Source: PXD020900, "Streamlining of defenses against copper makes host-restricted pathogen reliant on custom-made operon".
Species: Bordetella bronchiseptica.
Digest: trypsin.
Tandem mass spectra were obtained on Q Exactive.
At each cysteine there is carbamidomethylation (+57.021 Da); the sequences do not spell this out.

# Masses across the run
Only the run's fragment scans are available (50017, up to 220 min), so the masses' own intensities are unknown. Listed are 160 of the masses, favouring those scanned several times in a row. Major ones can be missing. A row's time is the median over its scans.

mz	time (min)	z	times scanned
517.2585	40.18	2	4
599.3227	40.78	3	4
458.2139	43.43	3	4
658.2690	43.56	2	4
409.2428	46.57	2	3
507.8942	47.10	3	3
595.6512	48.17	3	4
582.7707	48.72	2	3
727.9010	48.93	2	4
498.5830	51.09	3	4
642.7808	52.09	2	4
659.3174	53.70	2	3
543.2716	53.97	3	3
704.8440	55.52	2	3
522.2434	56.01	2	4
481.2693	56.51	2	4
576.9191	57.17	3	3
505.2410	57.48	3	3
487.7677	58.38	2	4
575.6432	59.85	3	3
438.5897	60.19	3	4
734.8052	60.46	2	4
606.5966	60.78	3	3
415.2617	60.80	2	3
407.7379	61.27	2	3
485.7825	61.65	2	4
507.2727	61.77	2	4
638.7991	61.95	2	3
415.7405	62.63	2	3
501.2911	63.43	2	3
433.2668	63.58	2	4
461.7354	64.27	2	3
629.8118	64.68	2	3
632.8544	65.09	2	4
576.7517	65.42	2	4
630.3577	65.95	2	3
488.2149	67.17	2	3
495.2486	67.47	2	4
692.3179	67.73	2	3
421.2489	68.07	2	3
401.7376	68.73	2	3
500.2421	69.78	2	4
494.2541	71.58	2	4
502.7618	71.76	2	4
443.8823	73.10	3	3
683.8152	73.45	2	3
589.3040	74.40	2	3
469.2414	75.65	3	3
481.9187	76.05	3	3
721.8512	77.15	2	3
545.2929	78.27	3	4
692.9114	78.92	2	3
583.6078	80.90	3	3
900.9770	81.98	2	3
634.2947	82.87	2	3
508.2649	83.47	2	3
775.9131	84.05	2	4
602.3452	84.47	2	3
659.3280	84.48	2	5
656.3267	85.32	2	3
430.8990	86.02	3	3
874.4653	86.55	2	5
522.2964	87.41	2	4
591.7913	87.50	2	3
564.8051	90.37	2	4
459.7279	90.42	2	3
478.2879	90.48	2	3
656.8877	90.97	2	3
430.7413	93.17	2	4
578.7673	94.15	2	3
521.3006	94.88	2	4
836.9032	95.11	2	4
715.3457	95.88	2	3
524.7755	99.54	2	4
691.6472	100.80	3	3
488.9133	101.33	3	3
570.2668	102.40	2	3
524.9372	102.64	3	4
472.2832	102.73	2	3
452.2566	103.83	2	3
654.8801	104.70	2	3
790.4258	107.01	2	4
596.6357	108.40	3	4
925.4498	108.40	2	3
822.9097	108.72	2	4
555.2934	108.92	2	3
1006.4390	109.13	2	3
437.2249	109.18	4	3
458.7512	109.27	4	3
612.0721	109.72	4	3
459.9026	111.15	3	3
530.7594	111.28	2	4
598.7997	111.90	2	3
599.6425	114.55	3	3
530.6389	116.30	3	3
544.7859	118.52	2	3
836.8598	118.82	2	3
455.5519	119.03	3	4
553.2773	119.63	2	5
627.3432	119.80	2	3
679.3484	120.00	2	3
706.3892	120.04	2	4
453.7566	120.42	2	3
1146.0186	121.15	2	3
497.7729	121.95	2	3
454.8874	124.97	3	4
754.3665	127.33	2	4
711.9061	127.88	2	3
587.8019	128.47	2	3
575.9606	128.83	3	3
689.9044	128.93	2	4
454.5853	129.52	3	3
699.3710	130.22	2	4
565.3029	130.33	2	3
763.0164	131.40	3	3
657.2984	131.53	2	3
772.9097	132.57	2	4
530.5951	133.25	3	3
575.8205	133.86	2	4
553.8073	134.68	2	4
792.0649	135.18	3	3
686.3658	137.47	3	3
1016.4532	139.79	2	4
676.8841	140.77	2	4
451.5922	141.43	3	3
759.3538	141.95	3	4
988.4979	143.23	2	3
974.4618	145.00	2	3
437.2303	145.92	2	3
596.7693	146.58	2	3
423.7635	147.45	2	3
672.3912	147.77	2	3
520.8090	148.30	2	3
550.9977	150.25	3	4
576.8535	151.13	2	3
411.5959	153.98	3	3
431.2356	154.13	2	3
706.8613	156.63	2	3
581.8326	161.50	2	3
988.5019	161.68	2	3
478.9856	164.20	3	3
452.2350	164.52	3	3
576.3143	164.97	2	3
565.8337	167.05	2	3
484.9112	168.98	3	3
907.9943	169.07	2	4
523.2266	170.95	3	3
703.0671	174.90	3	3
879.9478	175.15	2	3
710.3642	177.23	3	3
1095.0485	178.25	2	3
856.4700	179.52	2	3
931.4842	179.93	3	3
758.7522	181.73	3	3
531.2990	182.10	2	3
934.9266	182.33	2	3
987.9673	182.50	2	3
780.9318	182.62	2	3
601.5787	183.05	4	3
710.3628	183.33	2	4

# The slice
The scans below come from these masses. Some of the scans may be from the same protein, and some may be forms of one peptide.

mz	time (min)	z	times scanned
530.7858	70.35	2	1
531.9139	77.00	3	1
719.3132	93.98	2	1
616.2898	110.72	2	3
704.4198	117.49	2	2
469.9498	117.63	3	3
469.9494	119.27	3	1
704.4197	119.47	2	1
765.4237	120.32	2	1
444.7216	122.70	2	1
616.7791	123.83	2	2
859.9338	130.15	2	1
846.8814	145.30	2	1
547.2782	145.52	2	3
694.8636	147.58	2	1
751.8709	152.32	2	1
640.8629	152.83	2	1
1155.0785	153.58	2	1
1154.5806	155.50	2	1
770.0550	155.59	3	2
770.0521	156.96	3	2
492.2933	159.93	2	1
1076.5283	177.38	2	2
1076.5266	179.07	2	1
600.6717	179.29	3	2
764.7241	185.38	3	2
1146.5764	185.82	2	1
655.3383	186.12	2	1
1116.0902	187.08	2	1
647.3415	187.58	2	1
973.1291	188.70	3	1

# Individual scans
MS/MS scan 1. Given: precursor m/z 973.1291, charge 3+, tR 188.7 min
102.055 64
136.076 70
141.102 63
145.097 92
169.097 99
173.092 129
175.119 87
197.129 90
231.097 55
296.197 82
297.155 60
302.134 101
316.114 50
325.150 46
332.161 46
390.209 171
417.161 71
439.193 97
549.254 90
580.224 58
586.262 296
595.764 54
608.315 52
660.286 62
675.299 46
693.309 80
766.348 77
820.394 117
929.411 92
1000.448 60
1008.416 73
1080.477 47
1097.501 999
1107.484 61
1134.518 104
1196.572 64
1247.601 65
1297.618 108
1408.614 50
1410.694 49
Likeliest peptide: TAEDYLGEEVTEAVITVPAYFNDSQR (prob. 99%)
Fragment matches:
y1 +R	175.12
y3 +SQ	390.21
y6 +FND	766.35
y7 +Y	929.41
y8 +A	1000.45
y9 +P	1097.50
y9^2+	549.25
y10 +V	1196.57
y11 +T	1297.62
y12 +I	1410.69
b2 +TA	173.09
b3 +E	302.13
b4 +D	417.16
b5 +Y	580.22
b6 +L	693.31
b9 +GEE	1008.42
b10 +V	1107.48
b13 +TEA	1408.61
y9-17	1080.48
b6-18	675.30
a2	145.10
int(PA-28)	141.10
int(PA)	169.10
int(VP)	197.13
int(TE)	231.10
int(AED)	316.11
int(PAY)	332.16
immonium E	102.06
immonium Y	136.08

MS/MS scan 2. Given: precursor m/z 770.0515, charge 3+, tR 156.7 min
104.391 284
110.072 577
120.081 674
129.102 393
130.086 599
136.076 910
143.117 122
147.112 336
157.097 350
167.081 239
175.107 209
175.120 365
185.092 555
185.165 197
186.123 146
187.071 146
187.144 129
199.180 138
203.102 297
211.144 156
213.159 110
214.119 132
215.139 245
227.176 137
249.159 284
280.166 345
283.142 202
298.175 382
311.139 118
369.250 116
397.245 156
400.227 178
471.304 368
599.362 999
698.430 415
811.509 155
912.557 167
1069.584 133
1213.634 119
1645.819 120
Likeliest peptide: TTPSIVAYM[Oxidation]DDGETLVGAPAKR (prob. 90%)
Fragment matches:
y1 +R	175.12
y4 +PAK	471.30
y6 +GA	599.36
y7 +V	698.43
y8 +L	811.51
y9 +T	912.56
y12 +DGE	1213.63
b2 +TT	203.10
y16-64	1645.82
b2-18	185.09
a2	175.11
int(PSI-18)	280.17
int(PSI)	298.18
int(PSIV)	397.25
immonium Y	136.08

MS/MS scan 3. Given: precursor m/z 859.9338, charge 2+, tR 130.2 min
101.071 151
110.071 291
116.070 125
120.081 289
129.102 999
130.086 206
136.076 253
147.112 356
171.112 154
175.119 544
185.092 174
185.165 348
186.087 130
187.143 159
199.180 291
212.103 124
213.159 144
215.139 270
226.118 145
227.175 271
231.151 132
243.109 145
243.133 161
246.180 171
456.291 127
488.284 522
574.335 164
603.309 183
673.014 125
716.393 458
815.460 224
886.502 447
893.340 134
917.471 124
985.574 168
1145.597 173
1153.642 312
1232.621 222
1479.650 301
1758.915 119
Likeliest peptide: LGTTNSCVAVLDGGQVK (prob. 90%)
Fragment matches:
y1 +K	147.11
y2 +V	246.18
y5 +GGQ	488.28
y6 +D	603.31
y7 +L	716.39
y8 +V	815.46
y9 +A	886.50
y10 +V	985.57
y11 +C	1145.60
y12 +S	1232.62
b2 +LG	171.11
y1-18	129.10
y1-17	130.09
int(GGQ)	243.11
immonium Q	101.07

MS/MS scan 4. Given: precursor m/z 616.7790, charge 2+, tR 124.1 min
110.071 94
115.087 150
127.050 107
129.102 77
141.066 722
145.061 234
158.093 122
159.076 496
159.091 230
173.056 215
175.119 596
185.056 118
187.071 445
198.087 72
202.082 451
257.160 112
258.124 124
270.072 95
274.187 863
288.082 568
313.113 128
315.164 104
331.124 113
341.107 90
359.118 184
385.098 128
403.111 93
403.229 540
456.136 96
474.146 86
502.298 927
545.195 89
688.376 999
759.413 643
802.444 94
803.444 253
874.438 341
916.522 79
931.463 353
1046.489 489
Likeliest peptide: ADN[Deamidated]GDAWVEVR (prob. 99%)
Fragment matches:
y1 +R	175.12
y2 +V	274.19
y3 +E	403.23
y4 +V	502.30
y5 +W	688.38
y6 +A	759.41
y7 +D	874.44
y8 +G	931.46
y9 +N[Deamidated]	1046.49
b2 +AD	187.07
b4 +N[Deamidated]G	359.12
b5 +D	474.15
y1-17	158.09
y2-17	257.16
b4-18	341.11
b5-18	456.14
a2	159.08
a4	331.12
int(N[Deamidated]G-28)	145.06
int(N[Deamidated]G)	173.06
int(AW)	258.12
int(DN[Deamidated]G)	288.08
int(DN[Deamidated]GD)	403.11
immonium W	159.09

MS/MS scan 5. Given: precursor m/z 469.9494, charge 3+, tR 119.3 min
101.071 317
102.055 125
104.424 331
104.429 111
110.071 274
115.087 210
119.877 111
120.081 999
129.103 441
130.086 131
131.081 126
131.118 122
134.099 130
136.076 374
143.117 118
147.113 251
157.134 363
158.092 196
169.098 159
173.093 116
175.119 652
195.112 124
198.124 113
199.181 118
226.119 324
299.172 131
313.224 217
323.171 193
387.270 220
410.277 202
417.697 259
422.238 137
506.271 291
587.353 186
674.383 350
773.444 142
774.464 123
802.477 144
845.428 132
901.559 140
Likeliest peptide: KLAPPQVSAEVLR (prob. 99%)
Fragment matches:
y1 +R	175.12
y3 +VL	387.27
y5 +AE	587.35
y6 +S	674.38
b3 +KLA	313.22
b4 +P	410.28
y1-17	158.09
int(PPQ)	323.17
int(PPQV)	422.24
immonium Q	101.07
immonium E	102.06

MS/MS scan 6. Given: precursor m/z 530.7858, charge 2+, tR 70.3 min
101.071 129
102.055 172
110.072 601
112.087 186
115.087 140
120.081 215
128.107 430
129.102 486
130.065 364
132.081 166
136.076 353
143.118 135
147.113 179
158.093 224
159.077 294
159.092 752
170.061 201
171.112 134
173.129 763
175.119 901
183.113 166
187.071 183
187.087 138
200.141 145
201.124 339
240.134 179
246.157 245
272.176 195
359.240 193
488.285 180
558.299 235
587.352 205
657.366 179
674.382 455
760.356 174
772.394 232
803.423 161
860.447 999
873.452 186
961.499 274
Likeliest peptide: VTGESVEIAR (prob. 99%)
Fragment matches:
y1 +R	175.12
y2 +A	246.16
y3 +I	359.24
y4 +E	488.29
y5 +V	587.35
y6 +S	674.38
y7 +E	803.42
y8 +G	860.45
y9 +T	961.50
b2 +VT	201.12
y1-17	158.09
y6-17	657.37
b2-18	183.11
b3-18	240.13
a2	173.13
int(TG)	159.08
int(GE)	187.07
immonium E	102.06
immonium R-17	112.09

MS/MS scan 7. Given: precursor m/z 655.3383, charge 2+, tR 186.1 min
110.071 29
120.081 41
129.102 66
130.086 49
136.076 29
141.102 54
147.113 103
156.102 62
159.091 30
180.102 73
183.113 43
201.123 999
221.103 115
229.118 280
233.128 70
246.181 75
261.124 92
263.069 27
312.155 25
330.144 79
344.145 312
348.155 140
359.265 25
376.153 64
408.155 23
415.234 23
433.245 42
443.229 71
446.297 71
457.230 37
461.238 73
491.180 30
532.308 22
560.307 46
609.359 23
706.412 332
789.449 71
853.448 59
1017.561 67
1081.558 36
Likeliest peptide: DIDLM[Oxidation]PYSIVK (prob. 99%)
Fragment matches:
y1 +K	147.11
y2 +V	246.18
y3 +I	359.27
y4 +S	446.30
y5 +Y	609.36
y6 +P	706.41
y7 +M[Oxidation]	853.45
y9 +DL	1081.56
b2 +DI	229.12
b3 +D	344.15
b4 +L	457.23
y1-18	129.10
y1-17	130.09
y7-64	789.45
y9-64	1017.56
a2	201.12
int(LM[Oxidation])	261.12
int(PYS-18)	330.14
int(PYS)	348.16
int(DLM[Oxidation])	376.15
int(M[Oxidation]PY)	408.16
int(PYSI)	461.24
int(PYSIV)	560.31
immonium Y	136.08

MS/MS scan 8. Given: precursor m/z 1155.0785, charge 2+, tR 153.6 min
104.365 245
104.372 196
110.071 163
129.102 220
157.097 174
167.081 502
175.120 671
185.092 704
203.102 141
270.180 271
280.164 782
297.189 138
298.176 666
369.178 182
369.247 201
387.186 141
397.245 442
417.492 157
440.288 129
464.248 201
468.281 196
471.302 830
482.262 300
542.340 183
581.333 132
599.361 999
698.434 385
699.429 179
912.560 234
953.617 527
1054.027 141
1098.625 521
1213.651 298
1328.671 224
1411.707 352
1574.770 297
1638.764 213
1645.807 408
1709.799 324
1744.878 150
Likeliest peptide: TTPSIVAYM[Oxidation]DDGETLVGAPAKR as its M+1 isotope (prob. 99%)
Fragment matches:
y1 +R	175.12
y4 +PAK	471.30
y5 +A	542.34
y6 +G	599.36
y7 +V	698.43
y9 +TL	912.56
y11 +GE	1098.63
y12 +D	1213.65
y13 +D	1328.67
y15 +YM[Oxidation]	1638.76
b2 +TT	203.10
b4 +PS	387.19
b16	1709.80
y14-64	1411.71
y15-64	1574.77
y16-64	1645.81
y17-64	1744.88
b2-18	185.09
b4-18	369.18
b5-18	482.26
b6-18	581.33
int(VG-28)	129.10
int(VG)	157.10
int(LVG)	270.18
int(PSI-18)	280.16
int(PAK)	297.19
int(PSI)	298.18
int(PSIV)	397.25
int(PSIVA)	468.28

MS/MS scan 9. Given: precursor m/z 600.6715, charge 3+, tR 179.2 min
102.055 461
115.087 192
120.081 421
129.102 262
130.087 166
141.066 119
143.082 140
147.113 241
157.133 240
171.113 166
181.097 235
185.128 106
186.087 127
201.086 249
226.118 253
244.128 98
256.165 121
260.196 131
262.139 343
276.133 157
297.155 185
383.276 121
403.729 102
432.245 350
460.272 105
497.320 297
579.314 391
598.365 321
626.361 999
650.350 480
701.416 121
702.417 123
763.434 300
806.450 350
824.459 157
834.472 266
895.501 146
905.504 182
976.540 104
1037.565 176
Likeliest peptide: RIINEPTAAALAFGLDK (prob. 99%)
Fragment matches:
y1 +K	147.11
y2 +D	262.14
y4 +GL	432.25
y5 +F	579.31
y6 +A	650.35
y7 +L	763.43
y8 +A	834.47
y9 +A	905.50
y10 +A	976.54
b3 +RII	383.28
b4 +N	497.32
b5 +E	626.36
b7 +PT	824.46
b8 +A	895.50
b10 +AA	1037.57
y1-18	129.10
y1-17	130.09
y2-18	244.13
b7-18	806.45
b7-18^2+	403.73
a5	598.37
int(AA-28)	115.09
int(AA)	143.08
int(AL-28)	157.13
int(GL)	171.11
int(AL)	185.13
int(AAL)	256.17
int(AFG)	276.13
immonium E	102.06
immonium F	120.08

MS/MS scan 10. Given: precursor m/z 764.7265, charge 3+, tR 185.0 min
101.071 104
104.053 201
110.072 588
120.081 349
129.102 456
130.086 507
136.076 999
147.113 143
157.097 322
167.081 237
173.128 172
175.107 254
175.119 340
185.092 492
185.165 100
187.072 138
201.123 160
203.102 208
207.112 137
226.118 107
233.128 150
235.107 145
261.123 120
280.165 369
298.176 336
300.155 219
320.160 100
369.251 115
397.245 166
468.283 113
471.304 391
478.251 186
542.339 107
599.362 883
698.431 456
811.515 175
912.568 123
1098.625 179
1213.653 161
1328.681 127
Against scan 2, the neutral mass is about 15.97 Da lighter. Recurring here: scan 2's b2, y1, y4, y6, y7, y8, y9 and y12.
Likeliest peptide: TTPSIVAYMDDGETLVGAPAKR (prob. 99%)
Fragment matches:
y1 +R	175.12
y4 +PAK	471.30
y5 +A	542.34
y6 +G	599.36
y7 +V	698.43
y8 +L	811.52
y9 +T	912.57
y11 +GE	1098.63
y12 +D	1213.65
y13 +D	1328.68
b2 +TT	203.10
b3 +P	300.16
b2-18	185.09
a2	175.11
int(VG-28)	129.10
int(VG)	157.10
int(SI-28)	173.13
int(GE)	187.07
int(SI)	201.12
int(AY-28)	207.11
int(GAP)	226.12
int(AY)	235.11
int(PSI-18)	280.17
int(PSI)	298.18
int(PSIV)	397.25
int(PSIVA)	468.28
immonium M	104.05
immonium Y	136.08

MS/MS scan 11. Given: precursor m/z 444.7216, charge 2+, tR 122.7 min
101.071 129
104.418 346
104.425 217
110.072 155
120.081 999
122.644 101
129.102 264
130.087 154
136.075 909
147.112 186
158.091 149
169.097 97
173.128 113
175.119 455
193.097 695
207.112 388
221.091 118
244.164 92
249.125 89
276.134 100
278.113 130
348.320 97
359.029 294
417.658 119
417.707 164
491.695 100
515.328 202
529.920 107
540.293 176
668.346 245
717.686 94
Likeliest peptide: GYGAFAFR (prob. 98%)
Fragment matches:
y1 +R	175.12
y4 +FAF	540.29
y6 +GA	668.35
b2 +GY	221.09
b3 +G	278.11
y1-17	158.09
a2	193.10
int(GAF)	276.13
immonium F	120.08
immonium Y	136.08

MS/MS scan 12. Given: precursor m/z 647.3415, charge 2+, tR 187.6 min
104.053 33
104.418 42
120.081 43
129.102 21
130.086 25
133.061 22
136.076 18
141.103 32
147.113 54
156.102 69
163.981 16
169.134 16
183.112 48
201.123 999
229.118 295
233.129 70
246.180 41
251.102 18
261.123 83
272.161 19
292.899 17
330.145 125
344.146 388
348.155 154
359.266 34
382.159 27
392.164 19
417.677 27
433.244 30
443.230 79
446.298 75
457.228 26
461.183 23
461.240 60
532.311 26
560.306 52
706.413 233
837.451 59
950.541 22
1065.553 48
Compared with scan 7, this peptide measures about 15.99 Da lighter. Recurring here: that scan's b2, b3, b4, y1, y2, y3, y4 and y6. Moved by the same mass: that scan's y7 to 837.45, y9 to 1065.55.
Likeliest peptide: DIDLMPYSIVK (prob. 99%)
Fragment matches:
y1 +K	147.11
y2 +V	246.18
y3 +I	359.27
y4 +S	446.30
y6 +PY	706.41
y7 +M	837.45
y8 +L	950.54
y9 +D	1065.55
b2 +DI	229.12
b3 +D	344.15
b4 +L	457.23
y1-18	129.10
y1-17	130.09
a2	201.12
int(PY-28)	233.13
int(YS)	251.10
int(PY)	261.12
int(PYS-18)	330.15
int(PYS)	348.16
int(MPY)	392.16
int(PYSI)	461.24
int(PYSIV)	560.31
immonium M	104.05
immonium Y	136.08

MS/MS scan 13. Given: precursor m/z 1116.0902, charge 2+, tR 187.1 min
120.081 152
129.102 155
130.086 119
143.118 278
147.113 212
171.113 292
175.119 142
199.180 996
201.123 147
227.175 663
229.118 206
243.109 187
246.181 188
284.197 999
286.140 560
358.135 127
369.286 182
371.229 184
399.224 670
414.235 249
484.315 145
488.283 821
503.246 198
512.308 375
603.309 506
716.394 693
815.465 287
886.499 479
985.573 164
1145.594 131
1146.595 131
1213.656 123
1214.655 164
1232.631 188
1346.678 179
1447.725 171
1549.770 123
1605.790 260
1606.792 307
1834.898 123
Likeliest peptide: IIGIDLGTTNSCVAVLDGGQVK as its M+1 isotope (prob. 99%)
Fragment matches:
y1 +K	147.11
y2 +V	246.18
y5 +GGQ	488.28
y6 +D	603.31
y7 +L	716.39
y8 +V	815.47
y9 +A	886.50
y10 +V	985.57
y11 +C	1145.59
y12 +S	1232.63
y13 +N	1346.68
y14 +T	1447.73
y16 +GT	1605.79
b2 +II	227.18
b3 +G	284.20
b5 +ID	512.31
y1-18	129.10
y1-17	130.09
y4-17	414.24
a2	199.18
a5	484.32
int(IG-28)	143.12
int(IG)	171.11
int(ID-28)	201.12
int(ID)	229.12
int(GGQ)	243.11
int(GID)	286.14
int(DGGQ)	358.14
int(IGID)	399.22
y11 isotope	1146.60
y16 isotope	1606.79

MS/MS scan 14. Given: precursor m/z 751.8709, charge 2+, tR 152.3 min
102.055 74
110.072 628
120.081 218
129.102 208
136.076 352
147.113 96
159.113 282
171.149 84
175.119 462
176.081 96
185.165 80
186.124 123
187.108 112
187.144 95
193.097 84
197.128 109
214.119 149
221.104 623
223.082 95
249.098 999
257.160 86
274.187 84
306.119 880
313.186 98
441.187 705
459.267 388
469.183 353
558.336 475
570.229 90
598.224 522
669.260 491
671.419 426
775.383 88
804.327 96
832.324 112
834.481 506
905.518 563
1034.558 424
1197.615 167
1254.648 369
Likeliest peptide: [Gln->pyro-Glu]-QHGYEAYIVGGAVR (prob. 99%)
Fragment matches:
y1 +R	175.12
y2 +V	274.19
y5 +GGA	459.27
y6 +V	558.34
y7 +I	671.42
y8 +Y	834.48
y9 +A	905.52
y10 +E	1034.56
y11 +Y	1197.62
y12 +G	1254.65
b2 +[Gln->pyro-Glu]-QH	249.10
b3 +G	306.12
b4 +Y	469.18
b5 +E	598.22
b6 +A	669.26
b7 +Y	832.32
y2-17	257.16
a2	221.10
a4	441.19
a5	570.23
a7	804.33
int(VGG)	214.12
immonium E	102.06
immonium H	110.07
immonium Y	136.08

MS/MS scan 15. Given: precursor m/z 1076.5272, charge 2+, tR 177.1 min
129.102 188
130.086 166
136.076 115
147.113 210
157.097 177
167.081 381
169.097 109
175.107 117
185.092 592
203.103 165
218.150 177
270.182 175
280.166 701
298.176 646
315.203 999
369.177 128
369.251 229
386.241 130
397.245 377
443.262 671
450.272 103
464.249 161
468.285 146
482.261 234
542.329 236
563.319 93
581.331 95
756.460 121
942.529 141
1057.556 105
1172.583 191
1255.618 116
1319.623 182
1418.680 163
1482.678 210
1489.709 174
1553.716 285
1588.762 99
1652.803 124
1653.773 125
Against scan 2, this peptide measures about 156.09 Da lighter. Recurring here: scan 2's b2. Shifted by that mass: scan 2's y4 to 315.20 (y3 here), y6 to 443.26 (y5 here), y7 to 542.33 (y6 here), y9 to 756.46 (y8 here), y12 to 1057.56 (y11 here).
Likeliest peptide: TTPSIVAYM[Oxidation]DDGETLVGAPAK (prob. 99%)
Fragment matches:
y1 +K	147.11
y2 +A	218.15
y3 +P	315.20
y4 +A	386.24
y5 +G	443.26
y6 +V	542.33
y8 +TL	756.46
y10 +GE	942.53
y11 +D	1057.56
y12 +D	1172.58
y13 +M[Oxidation]	1319.62
y14 +Y	1482.68
y15 +A	1553.72
b2 +TT	203.10
y1-18	129.10
y1-17	130.09
y3-17	298.18
y13-64	1255.62
y14-64	1418.68
y15-64	1489.71
b2-18	185.09
b4-18	369.18
b5-18	482.26
b6-18	581.33
a2	175.11
int(VG)	157.10
int(AP)	169.10
int(LVG)	270.18
int(PSIV)	397.25
int(PSIVA)	468.29
immonium Y	136.08

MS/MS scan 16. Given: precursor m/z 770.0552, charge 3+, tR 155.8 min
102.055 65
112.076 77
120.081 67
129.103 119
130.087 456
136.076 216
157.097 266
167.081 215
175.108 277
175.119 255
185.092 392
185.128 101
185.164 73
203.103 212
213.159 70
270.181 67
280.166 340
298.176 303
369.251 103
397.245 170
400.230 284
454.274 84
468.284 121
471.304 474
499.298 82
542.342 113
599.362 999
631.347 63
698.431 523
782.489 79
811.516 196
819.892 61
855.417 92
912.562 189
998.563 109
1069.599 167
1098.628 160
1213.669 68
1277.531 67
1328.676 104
The same precursor as scan 2. Shared peaks include that scan's b2, y1, y4, y6, y7, y8 and y9.
Likeliest peptide: TTPSIVAYM[Oxidation]DDGETLVGAPAKR (prob. 99%)
Fragment matches:
y1 +R	175.12
y4 +PAK	471.30
y5 +A	542.34
y6 +G	599.36
y7 +V	698.43
y8 +L	811.52
y9 +T	912.56
y11 +GE	1098.63
y13 +DD	1328.68
y15^2+ +YM[Oxidation]	819.89
y16^2+ +A	855.42
b2 +TT	203.10
y4-17	454.27
b2-18	185.09
a2	175.11
int(VG-28)	129.10
int(VG)	157.10
int(IV-28)	185.16
int(IV)	213.16
int(LVG)	270.18
int(PSI-18)	280.17
int(PSI)	298.18
int(PSIV)	397.25
int(PSIVA)	468.28
int(PSIVAY)	631.35
immonium E	102.06
immonium Y	136.08
Further peaks fit a co-eluting peptide: LAEGVASEGLLVPQR [z=2] - b2 185.13, y3 400.23, y4 499.30, y7 782.49, y9 998.56, y10 1069.60

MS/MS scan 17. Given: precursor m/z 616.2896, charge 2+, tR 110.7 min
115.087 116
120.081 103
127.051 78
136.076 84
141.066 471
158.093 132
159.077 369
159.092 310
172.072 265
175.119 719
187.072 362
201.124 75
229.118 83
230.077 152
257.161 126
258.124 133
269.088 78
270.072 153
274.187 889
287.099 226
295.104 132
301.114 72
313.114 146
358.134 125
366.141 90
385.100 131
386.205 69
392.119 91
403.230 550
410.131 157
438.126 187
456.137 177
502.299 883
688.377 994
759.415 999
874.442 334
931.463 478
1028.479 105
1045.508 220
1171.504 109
Relative to scan 4, the neutral mass is about 0.98 Da lighter. Shared peaks include that scan's y1, y2, y3, y4, y5, y6, y7 and y8. Shifted by that mass: that scan's b4 to 358.13, y9 to 1045.51.
Likeliest peptide: ADNGDAWVEVR (prob. 99%)
Fragment matches:
y1 +R	175.12
y2 +V	274.19
y3 +E	403.23
y4 +V	502.30
y5 +W	688.38
y6 +A	759.42
y7 +D	874.44
y8 +G	931.46
y9 +N	1045.51
b2 +AD	187.07
b3 +N	301.11
b4 +G	358.13
y1-17	158.09
y2-17	257.16
y3-17	386.21
y9-17	1028.48
b5-17	456.14
a2	159.08
int(NG)	172.07
int(VE-28)	201.12
int(VE)	229.12
int(DN)	230.08
int(AW)	258.12
int(DNG)	287.10
immonium W	159.09

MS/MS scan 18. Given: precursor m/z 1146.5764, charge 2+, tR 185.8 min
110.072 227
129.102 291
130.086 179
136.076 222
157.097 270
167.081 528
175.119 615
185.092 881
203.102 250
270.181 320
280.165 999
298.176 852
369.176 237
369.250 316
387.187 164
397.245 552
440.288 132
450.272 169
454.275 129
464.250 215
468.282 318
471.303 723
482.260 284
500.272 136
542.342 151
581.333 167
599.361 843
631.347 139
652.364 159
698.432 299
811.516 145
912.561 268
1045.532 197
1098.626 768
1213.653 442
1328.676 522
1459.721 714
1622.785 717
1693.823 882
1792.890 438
Same neutral mass as scan 10, at another charge. Recurring here: scan 10's y5, y6, y7, y8, y9, y11, y12 and y13.
Likeliest peptide: TTPSIVAYMDDGETLVGAPAKR (prob. 99%)
Fragment matches:
y1 +R	175.12
y4 +PAK	471.30
y5 +A	542.34
y6 +G	599.36
y7 +V	698.43
y8 +L	811.52
y9 +T	912.56
y11 +GE	1098.63
y12 +D	1213.65
y13 +D	1328.68
y14 +M	1459.72
y15 +Y	1622.79
y17 +VA	1792.89
y20^2+ +PSI	1045.53
b2 +TT	203.10
b4 +PS	387.19
b5 +I	500.27
y4-17	454.28
b2-18	185.09
b4-18	369.18
b5-18	482.26
b6-18	581.33
b7-18	652.36
int(VG-28)	129.10
int(VG)	157.10
int(LVG)	270.18
int(PSI-18)	280.17
int(PSI)	298.18
int(PSIV)	397.25
int(PSIVA)	468.28
int(PSIVAY)	631.35
immonium Y	136.08

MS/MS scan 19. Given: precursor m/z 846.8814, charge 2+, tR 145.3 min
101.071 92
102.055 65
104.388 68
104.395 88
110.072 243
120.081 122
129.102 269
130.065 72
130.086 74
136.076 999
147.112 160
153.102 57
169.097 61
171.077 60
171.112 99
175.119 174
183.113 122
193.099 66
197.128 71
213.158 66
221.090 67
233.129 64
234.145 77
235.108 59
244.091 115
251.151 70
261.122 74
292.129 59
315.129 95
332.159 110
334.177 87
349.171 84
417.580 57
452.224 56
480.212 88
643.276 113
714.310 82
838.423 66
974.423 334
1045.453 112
Likeliest peptide: IGYANEAPYAYMDSK (prob. 99%)
Fragment matches:
y1 +K	147.11
y2 +S	234.15
y3 +D	349.17
y4 +M	480.21
y5 +Y	643.28
y6 +A	714.31
y8 +PY	974.42
y9 +A	1045.45
b2 +IG	171.11
b3 +Y	334.18
y1-18	129.10
y1-17	130.09
b2-18	153.10
int(AP)	169.10
int(GY-28)	193.10
int(GY)	221.09
int(PY-28)	233.13
int(YA)	235.11
int(NE)	244.09
int(PY)	261.12
int(GYA)	292.13
int(ANE)	315.13
int(APY)	332.16
immonium E	102.06
immonium Y	136.08

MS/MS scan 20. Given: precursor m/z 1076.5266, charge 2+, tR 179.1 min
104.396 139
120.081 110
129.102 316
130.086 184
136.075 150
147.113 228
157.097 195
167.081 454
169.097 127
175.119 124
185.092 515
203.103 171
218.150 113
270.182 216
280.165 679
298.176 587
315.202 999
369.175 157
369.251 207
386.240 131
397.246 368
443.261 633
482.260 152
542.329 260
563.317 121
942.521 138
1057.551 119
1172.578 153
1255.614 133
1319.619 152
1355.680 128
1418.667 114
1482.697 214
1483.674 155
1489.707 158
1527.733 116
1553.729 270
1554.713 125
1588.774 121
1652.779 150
The same precursor as scan 15, but 2 min later. Shared peaks include scan 15's y3, y4, y5, y6, y10, y11, y12 and y13.
Likeliest peptide: TTPSIVAYM[Oxidation]DDGETLVGAPAK (prob. 99%)
Fragment matches:
y1 +K	147.11
y2 +A	218.15
y3 +P	315.20
y4 +A	386.24
y5 +G	443.26
y6 +V	542.33
y10	942.52
y11 +D	1057.55
y12 +D	1172.58
y13 +M[Oxidation]	1319.62
y16 +VAY	1652.78
b2 +TT	203.10
y1-18	129.10
y1-17	130.09
y3-17	298.18
y13-64	1255.61
y15-64	1489.71
b2-18	185.09
b4-18	369.18
b5-18	482.26
int(VG)	157.10
int(AP)	169.10
int(LVG)	270.18
int(PSIV)	397.25
immonium Y	136.08

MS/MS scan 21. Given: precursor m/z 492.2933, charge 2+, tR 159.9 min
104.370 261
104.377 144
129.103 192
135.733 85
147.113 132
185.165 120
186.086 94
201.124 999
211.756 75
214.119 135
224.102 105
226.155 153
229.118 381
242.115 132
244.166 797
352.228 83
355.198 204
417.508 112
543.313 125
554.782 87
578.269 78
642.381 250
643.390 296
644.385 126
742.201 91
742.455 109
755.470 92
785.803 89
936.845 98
Likeliest peptide: DLIVGLEPK (prob. 99%)
Fragment matches:
y1 +K	147.11
y2 +P	244.17
y5 +GLE	543.31
y6 +V	642.38
y7 +I	755.47
b2 +DL	229.12
y1-18	129.10
y2-18	226.16
y3-18	355.20
a2	201.12

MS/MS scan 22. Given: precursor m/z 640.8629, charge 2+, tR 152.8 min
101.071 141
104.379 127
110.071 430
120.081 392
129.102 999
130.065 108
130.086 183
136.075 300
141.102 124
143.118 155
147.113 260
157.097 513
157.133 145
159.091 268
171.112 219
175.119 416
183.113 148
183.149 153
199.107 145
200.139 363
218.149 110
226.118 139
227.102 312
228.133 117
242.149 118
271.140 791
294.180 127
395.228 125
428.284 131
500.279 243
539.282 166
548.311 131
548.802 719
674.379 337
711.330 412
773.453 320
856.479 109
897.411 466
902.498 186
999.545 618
Likeliest peptide: LAPPQ[Deamidated]VSAEVLR (prob. 99%)
Fragment matches:
y1 +R	175.12
y6	674.38
y7 +V	773.45
y8 +Q[Deamidated]	902.50
y9 +P	999.55
y9^2+	500.28
y10^2+ +P	548.80
a2	157.13

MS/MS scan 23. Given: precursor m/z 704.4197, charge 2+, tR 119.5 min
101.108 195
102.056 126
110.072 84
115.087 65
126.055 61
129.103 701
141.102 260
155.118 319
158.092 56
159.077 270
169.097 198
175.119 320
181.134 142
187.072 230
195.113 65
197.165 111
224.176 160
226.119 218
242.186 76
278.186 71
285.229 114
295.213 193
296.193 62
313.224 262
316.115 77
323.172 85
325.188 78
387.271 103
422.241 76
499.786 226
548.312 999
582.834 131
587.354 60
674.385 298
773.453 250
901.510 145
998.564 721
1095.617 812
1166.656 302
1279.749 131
Same neutral mass as scan 5, in a different charge state and at about the same time. Recurring here: scan 5's b3, y1, y3, y5 and y6.
Likeliest peptide: KLAPPQVSAEVLR (prob. 99%)
Fragment matches:
y1 +R	175.12
y3 +VL	387.27
y5 +AE	587.35
y6 +S	674.39
y7 +V	773.45
y8 +Q	901.51
y9 +P	998.56
y9^2+	499.79
y10 +P	1095.62
y10^2+	548.31
y11 +A	1166.66
y12 +L	1279.75
b2 +KL	242.19
b3 +A	313.22
y1-17	158.09
b2-18	224.18
b3-18	295.21
a1	101.11
a3	285.23
int(AP-28)	141.10
int(SA)	159.08
int(AP)	169.10
int(PP)	195.11
int(PQ)	226.12
int(PPQ)	323.17
int(PQV)	325.19
int(PPQV)	422.24
immonium E	102.06

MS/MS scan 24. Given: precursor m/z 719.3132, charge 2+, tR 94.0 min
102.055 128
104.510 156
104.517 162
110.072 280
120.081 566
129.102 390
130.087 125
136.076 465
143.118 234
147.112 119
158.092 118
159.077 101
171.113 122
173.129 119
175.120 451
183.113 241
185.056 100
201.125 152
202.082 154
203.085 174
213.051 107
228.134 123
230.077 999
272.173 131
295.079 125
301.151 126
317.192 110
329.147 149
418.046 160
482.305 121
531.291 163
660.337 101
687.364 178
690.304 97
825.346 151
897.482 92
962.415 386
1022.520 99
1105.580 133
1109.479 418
Likeliest peptide: DNVFGSQEEDAAR (prob. 99%)
Fragment matches:
y1 +R	175.12
y3 +AA	317.19
y6 +EED	690.30
y9 +GSQ	962.42
y10 +F	1109.48
b2 +DN	230.08
b3 +V	329.15
y1-17	158.09
b2-17	213.05
a2	202.08
a3	301.15
immonium E	102.06
immonium F	120.08

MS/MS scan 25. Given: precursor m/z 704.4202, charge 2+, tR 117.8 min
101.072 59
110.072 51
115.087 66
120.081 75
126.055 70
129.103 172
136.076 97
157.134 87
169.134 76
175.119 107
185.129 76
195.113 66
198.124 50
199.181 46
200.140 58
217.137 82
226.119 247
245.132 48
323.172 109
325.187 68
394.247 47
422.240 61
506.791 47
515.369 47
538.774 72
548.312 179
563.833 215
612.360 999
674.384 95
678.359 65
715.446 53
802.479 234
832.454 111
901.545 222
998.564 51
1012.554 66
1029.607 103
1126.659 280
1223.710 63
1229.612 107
Against scan 22, this peptide measures about 127.11 Da heavier. Shifted by that mass, divided by the ion's charge: that scan's y8 to 1029.61 (y9 here), y9 to 1126.66 (y10 here), y9^2+ to 563.83 (y10^2+ here), y10^2+ to 612.36 (y11^2+ here).
Likeliest peptide: LAPPQVSAEVLRK (prob. 99%)
Fragment matches:
y4	515.37
y6 +AE	715.45
y7 +S	802.48
y8 +V	901.55
y9 +Q	1029.61
y10 +P	1126.66
y10^2+	563.83
y11 +P	1223.71
y11^2+	612.36
b2 +LA	185.13
y1-18	129.10
y9-17^2+	506.79
a2	157.13
int(PP)	195.11
int(PQ-28)	198.12
int(PQ)	226.12
int(PPQ)	323.17
int(PQV)	325.19
int(PPQV)	422.24
immonium Q	101.07

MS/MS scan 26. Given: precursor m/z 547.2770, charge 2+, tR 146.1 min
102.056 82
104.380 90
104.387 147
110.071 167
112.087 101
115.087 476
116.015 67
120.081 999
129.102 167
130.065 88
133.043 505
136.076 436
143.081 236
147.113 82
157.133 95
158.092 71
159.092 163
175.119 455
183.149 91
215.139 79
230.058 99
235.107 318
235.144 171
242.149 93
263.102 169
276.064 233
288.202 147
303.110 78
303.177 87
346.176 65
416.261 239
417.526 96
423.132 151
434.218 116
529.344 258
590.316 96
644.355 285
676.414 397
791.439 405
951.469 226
Likeliest peptide: AACDFLQLR (prob. 99%)
Fragment matches:
y1 +R	175.12
y2 +L	288.20
y3 +Q	416.26
y4 +L	529.34
y5 +F	676.41
y6 +D	791.44
y7 +C	951.47
b2 +AA	143.08
b3 +C	303.11
y1-17	158.09
a2	115.09
int(DF-28)	235.11
int(LQ)	242.15
int(DF)	263.10
int(CD)	276.06
int(CDF)	423.13
immonium R-17	112.09
immonium F	120.08
immonium C(cam)	133.04

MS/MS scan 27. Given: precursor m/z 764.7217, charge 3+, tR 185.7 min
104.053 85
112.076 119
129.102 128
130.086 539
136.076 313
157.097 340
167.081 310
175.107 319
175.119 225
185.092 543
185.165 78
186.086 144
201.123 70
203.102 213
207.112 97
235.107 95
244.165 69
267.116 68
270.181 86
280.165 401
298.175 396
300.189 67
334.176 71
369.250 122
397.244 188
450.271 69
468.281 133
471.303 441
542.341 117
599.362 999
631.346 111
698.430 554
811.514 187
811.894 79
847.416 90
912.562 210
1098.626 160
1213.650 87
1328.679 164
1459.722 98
The same neutral mass as scan 18, at another charge and at about the same time. The peaks in common include scan 18's y6, y7, y8, y9, y11, y12, y13 and y14.
Likeliest peptide: TTPSIVAYMDDGETLVGAPAKR (prob. 99%)
Fragment matches:
y1 +R	175.12
y4 +PAK	471.30
y5 +A	542.34
y6 +G	599.36
y7 +V	698.43
y8 +L	811.51
y9 +T	912.56
y11 +GE	1098.63
y12 +D	1213.65
y13 +D	1328.68
y14 +M	1459.72
y15^2+ +Y	811.89
y16^2+ +A	847.42
b2 +TT	203.10
b2-18	185.09
a2	175.11
int(VG-28)	129.10
int(VG)	157.10
int(SI)	201.12
int(AY-28)	207.11
int(AY)	235.11
int(LVG)	270.18
int(PSI-18)	280.17
int(PSI)	298.18
int(SIV)	300.19
int(VAY)	334.18
int(PSIV)	397.24
int(PSIVA)	468.28
int(PSIVAY)	631.35
immonium M	104.05
immonium Y	136.08

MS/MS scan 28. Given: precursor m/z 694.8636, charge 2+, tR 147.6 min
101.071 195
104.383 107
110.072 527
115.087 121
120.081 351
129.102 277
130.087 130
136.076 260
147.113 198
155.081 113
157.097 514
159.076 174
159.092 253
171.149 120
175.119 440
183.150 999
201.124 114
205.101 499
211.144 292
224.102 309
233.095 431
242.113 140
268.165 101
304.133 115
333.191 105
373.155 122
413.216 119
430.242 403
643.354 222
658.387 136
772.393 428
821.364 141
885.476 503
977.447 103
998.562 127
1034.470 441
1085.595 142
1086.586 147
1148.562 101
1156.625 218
Likeliest peptide: TMASLIENVPASR (prob. 99%)
Fragment matches:
y1 +R	175.12
y3 +AS	333.19
y4 +P	430.24
y6 +NV	643.35
y7 +E	772.39
y8 +I	885.48
y9 +L	998.56
y10 +S	1085.60
y11 +A	1156.63
b2 +TM	233.10
b3 +A	304.13
y4-17	413.22
b4-18	373.16
a2	205.10
int(VPA)	268.17
Further peaks fit a co-eluting peptide: GSPLGGVDQNMWK [z=2] - y1 147.11, b3 242.11, y6 821.36, y8 977.45, y9 1034.47

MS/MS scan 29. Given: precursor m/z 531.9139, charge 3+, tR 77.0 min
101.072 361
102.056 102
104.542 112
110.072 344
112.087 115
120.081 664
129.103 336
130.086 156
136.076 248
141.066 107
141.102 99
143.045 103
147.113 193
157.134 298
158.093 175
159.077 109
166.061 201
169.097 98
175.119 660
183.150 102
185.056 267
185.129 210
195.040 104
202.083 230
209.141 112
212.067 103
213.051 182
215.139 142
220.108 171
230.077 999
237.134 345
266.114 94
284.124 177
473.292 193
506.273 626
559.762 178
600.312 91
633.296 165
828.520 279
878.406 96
Relative to scan 24, the neutral mass is about 156.11 Da heavier. Recurring here: scan 24's b2 and y1. Shifted by that mass: that scan's y3 to 473.29 (y4 here).
Likeliest peptide: DNVFGSQEEDAARR (prob. 90%)
Fragment matches:
y1 +R	175.12
y4 +AAR	473.29
y10^2+	559.76
y11^2+ +F	633.30
b2 +DN	230.08
y1-17	158.09
b2-18	212.07
b2-17	213.05
a2	202.08
immonium Q	101.07
immonium E	102.06
immonium R-17	112.09
immonium F	120.08

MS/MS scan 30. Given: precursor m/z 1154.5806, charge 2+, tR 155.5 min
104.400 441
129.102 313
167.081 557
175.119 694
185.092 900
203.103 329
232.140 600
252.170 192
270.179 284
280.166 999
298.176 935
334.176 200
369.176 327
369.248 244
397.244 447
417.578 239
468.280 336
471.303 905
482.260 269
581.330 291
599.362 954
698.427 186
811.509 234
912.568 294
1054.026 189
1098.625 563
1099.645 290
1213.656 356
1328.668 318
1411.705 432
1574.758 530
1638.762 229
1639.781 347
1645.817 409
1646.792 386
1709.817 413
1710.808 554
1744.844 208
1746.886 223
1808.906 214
Same neutral mass as scan 16, at another charge and at about the same time. The peaks in common include that scan's y1, y4, y6, y7, y8, y9, y11 and y13.
Likeliest peptide: TTPSIVAYM[Oxidation]DDGETLVGAPAKR (prob. 99%)
Fragment matches:
y1 +R	175.12
y4 +PAK	471.30
y6 +GA	599.36
y7 +V	698.43
y8 +L	811.51
y9 +T	912.57
y11 +GE	1098.63
y12 +D	1213.66
y13 +D	1328.67
y15 +YM[Oxidation]	1638.76
y17 +VA	1808.91
b2 +TT	203.10
b16	1709.82
y16-64	1645.82
b2-18	185.09
b4-18	369.18
b5-18	482.26
b6-18	581.33
int(LVG)	270.18
int(PSI-18)	280.17
int(PSI)	298.18
int(VAY)	334.18
int(PSIV)	397.24
int(PSIVA)	468.28
b16 isotope	1710.81

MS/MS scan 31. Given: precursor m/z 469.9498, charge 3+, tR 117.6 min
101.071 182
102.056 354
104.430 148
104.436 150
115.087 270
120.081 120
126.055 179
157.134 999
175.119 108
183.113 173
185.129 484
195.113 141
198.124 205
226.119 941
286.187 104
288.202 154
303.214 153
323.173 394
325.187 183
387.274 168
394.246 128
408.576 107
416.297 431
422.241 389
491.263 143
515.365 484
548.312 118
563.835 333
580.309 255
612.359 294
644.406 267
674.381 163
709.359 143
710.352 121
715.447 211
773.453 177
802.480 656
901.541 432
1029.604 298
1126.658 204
The same neutral mass as scan 25, at another charge and at about the same time. Recurring here: that scan's y4, y6, y7, y8, y9, y10, y10^2+ and y11^2+.
Likeliest peptide: LAPPQVSAEVLRK (prob. 99%)
Fragment matches:
y2 +RK	303.21
y3 +L	416.30
y4 +V	515.37
y5 +E	644.41
y6 +A	715.45
y7 +S	802.48
y8 +V	901.54
y9 +Q	1029.60
y10 +P	1126.66
y10^2+	563.84
y11^2+ +P	612.36
y11^3+	408.58
b2 +LA	185.13
y2-17	286.19
a2	157.13
int(PP)	195.11
int(PQ-28)	198.12
int(PQ)	226.12
int(PPQ)	323.17
int(PQV)	325.19
int(PPQV)	422.24
int(PPQVSA)	580.31
immonium Q	101.07
immonium E	102.06

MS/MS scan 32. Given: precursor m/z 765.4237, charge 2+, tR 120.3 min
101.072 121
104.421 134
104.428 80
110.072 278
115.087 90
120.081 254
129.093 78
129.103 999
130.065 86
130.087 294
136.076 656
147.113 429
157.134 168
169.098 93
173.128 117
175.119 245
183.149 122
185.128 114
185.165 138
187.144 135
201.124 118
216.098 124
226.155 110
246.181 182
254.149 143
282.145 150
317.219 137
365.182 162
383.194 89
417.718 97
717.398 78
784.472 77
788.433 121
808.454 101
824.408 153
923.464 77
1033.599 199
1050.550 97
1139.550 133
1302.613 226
Likeliest peptide: [Gln->pyro-Glu]-QAVTNPKNTLYAVK (prob. 99%)
Fragment matches:
y1 +K	147.11
y2 +V	246.18
y3 +A	317.22
y7	808.45
y9 +PK	1033.60
b3 +[Gln->pyro-Glu]-QAV	282.15
b4 +T	383.19
b10	1050.55
y1-18	129.10
y1-17	130.09
b4-18	365.18
a3	254.15
int(PKNTLY)	717.40
immonium Q	101.07
immonium Y	136.08

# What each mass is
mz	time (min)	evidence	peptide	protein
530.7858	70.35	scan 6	VTGESVEIAR	ehuB
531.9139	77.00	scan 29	DNVFGSQEEDAARR	pcnB
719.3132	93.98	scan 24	DNVFGSQEEDAAR	pcnB
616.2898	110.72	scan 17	ADNGDAWVEVR	dnaK
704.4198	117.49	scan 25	LAPPQVSAEVLRK	dnaK
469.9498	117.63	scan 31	LAPPQVSAEVLRK	dnaK
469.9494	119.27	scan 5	KLAPPQVSAEVLR	dnaK
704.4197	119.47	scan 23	KLAPPQVSAEVLR	dnaK
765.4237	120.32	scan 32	[Gln->pyro-Glu]-QAVTNPKNTLYAVK	dnaK
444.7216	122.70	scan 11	GYGAFAFR	ehuB
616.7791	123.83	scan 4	ADN[Deamidated]GDAWVEVR	dnaK
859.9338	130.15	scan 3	LGTTNSCVAVLDGGQVK	dnaK
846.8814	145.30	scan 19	IGYANEAPYAYMDSK	ehuB
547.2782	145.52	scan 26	AACDFLQLR	pcnB
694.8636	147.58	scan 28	TMASLIENVPASR	pcnB
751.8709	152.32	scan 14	[Gln->pyro-Glu]-QHGYEAYIVGGAVR	pcnB
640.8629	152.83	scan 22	LAPPQ[Deamidated]VSAEVLR	dnaK
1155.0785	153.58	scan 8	TTPSIVAYM[Oxidation]DDGETLVGAPAKR as its M+1 isotope	dnaK
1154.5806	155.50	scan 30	TTPSIVAYM[Oxidation]DDGETLVGAPAKR	dnaK
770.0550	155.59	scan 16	TTPSIVAYM[Oxidation]DDGETLVGAPAKR	dnaK
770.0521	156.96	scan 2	TTPSIVAYM[Oxidation]DDGETLVGAPAKR	dnaK
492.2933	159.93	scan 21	DLIVGLEPK	pcnB
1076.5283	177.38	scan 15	TTPSIVAYM[Oxidation]DDGETLVGAPAK	dnaK
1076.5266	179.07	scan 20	TTPSIVAYM[Oxidation]DDGETLVGAPAK	dnaK
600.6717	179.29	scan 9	RIINEPTAAALAFGLDK	dnaK
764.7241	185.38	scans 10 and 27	TTPSIVAYMDDGETLVGAPAKR	dnaK
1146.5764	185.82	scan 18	TTPSIVAYMDDGETLVGAPAKR	dnaK
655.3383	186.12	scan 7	DIDLM[Oxidation]PYSIVK	dnaK
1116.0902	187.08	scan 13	IIGIDLGTTNSCVAVLDGGQVK as its M+1 isotope	dnaK
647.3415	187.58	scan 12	DIDLMPYSIVK	dnaK
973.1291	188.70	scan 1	TAEDYLGEEVTEAVITVPAYFNDSQR	dnaK

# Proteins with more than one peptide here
- Scans 1, 2, 3, 4, 5, 7, 8, 9, 10, 12, 13, 15, 16, 17, 18, 20, 22, 23, 25, 27, 30, 31 and 32: 12 peptides of Chaperone protein DnaK (dnaK, Q7WGI4). These scans cover residues 4-25, 35-70, 85-106, 109-122, 126-151 and 167-183 of its 641 residues.
- Scans 6, 11 and 19: 3 peptides of Ectoine/hydroxyectoine ABC transporter solute-binding protein EhuB (ehuB, A0ABR4RCE2). These scans cover residues 57-71, 75-84 and 249-256 of its 306 residues.
- Scans 14, 21, 24, 26, 28 and 29: 6 peptides of Poly(A) polymerase I (pcnB, A0ABR4RAM3). These scans cover residues 49-71, 134-147, 219-231 and 381-389 of its 451 residues.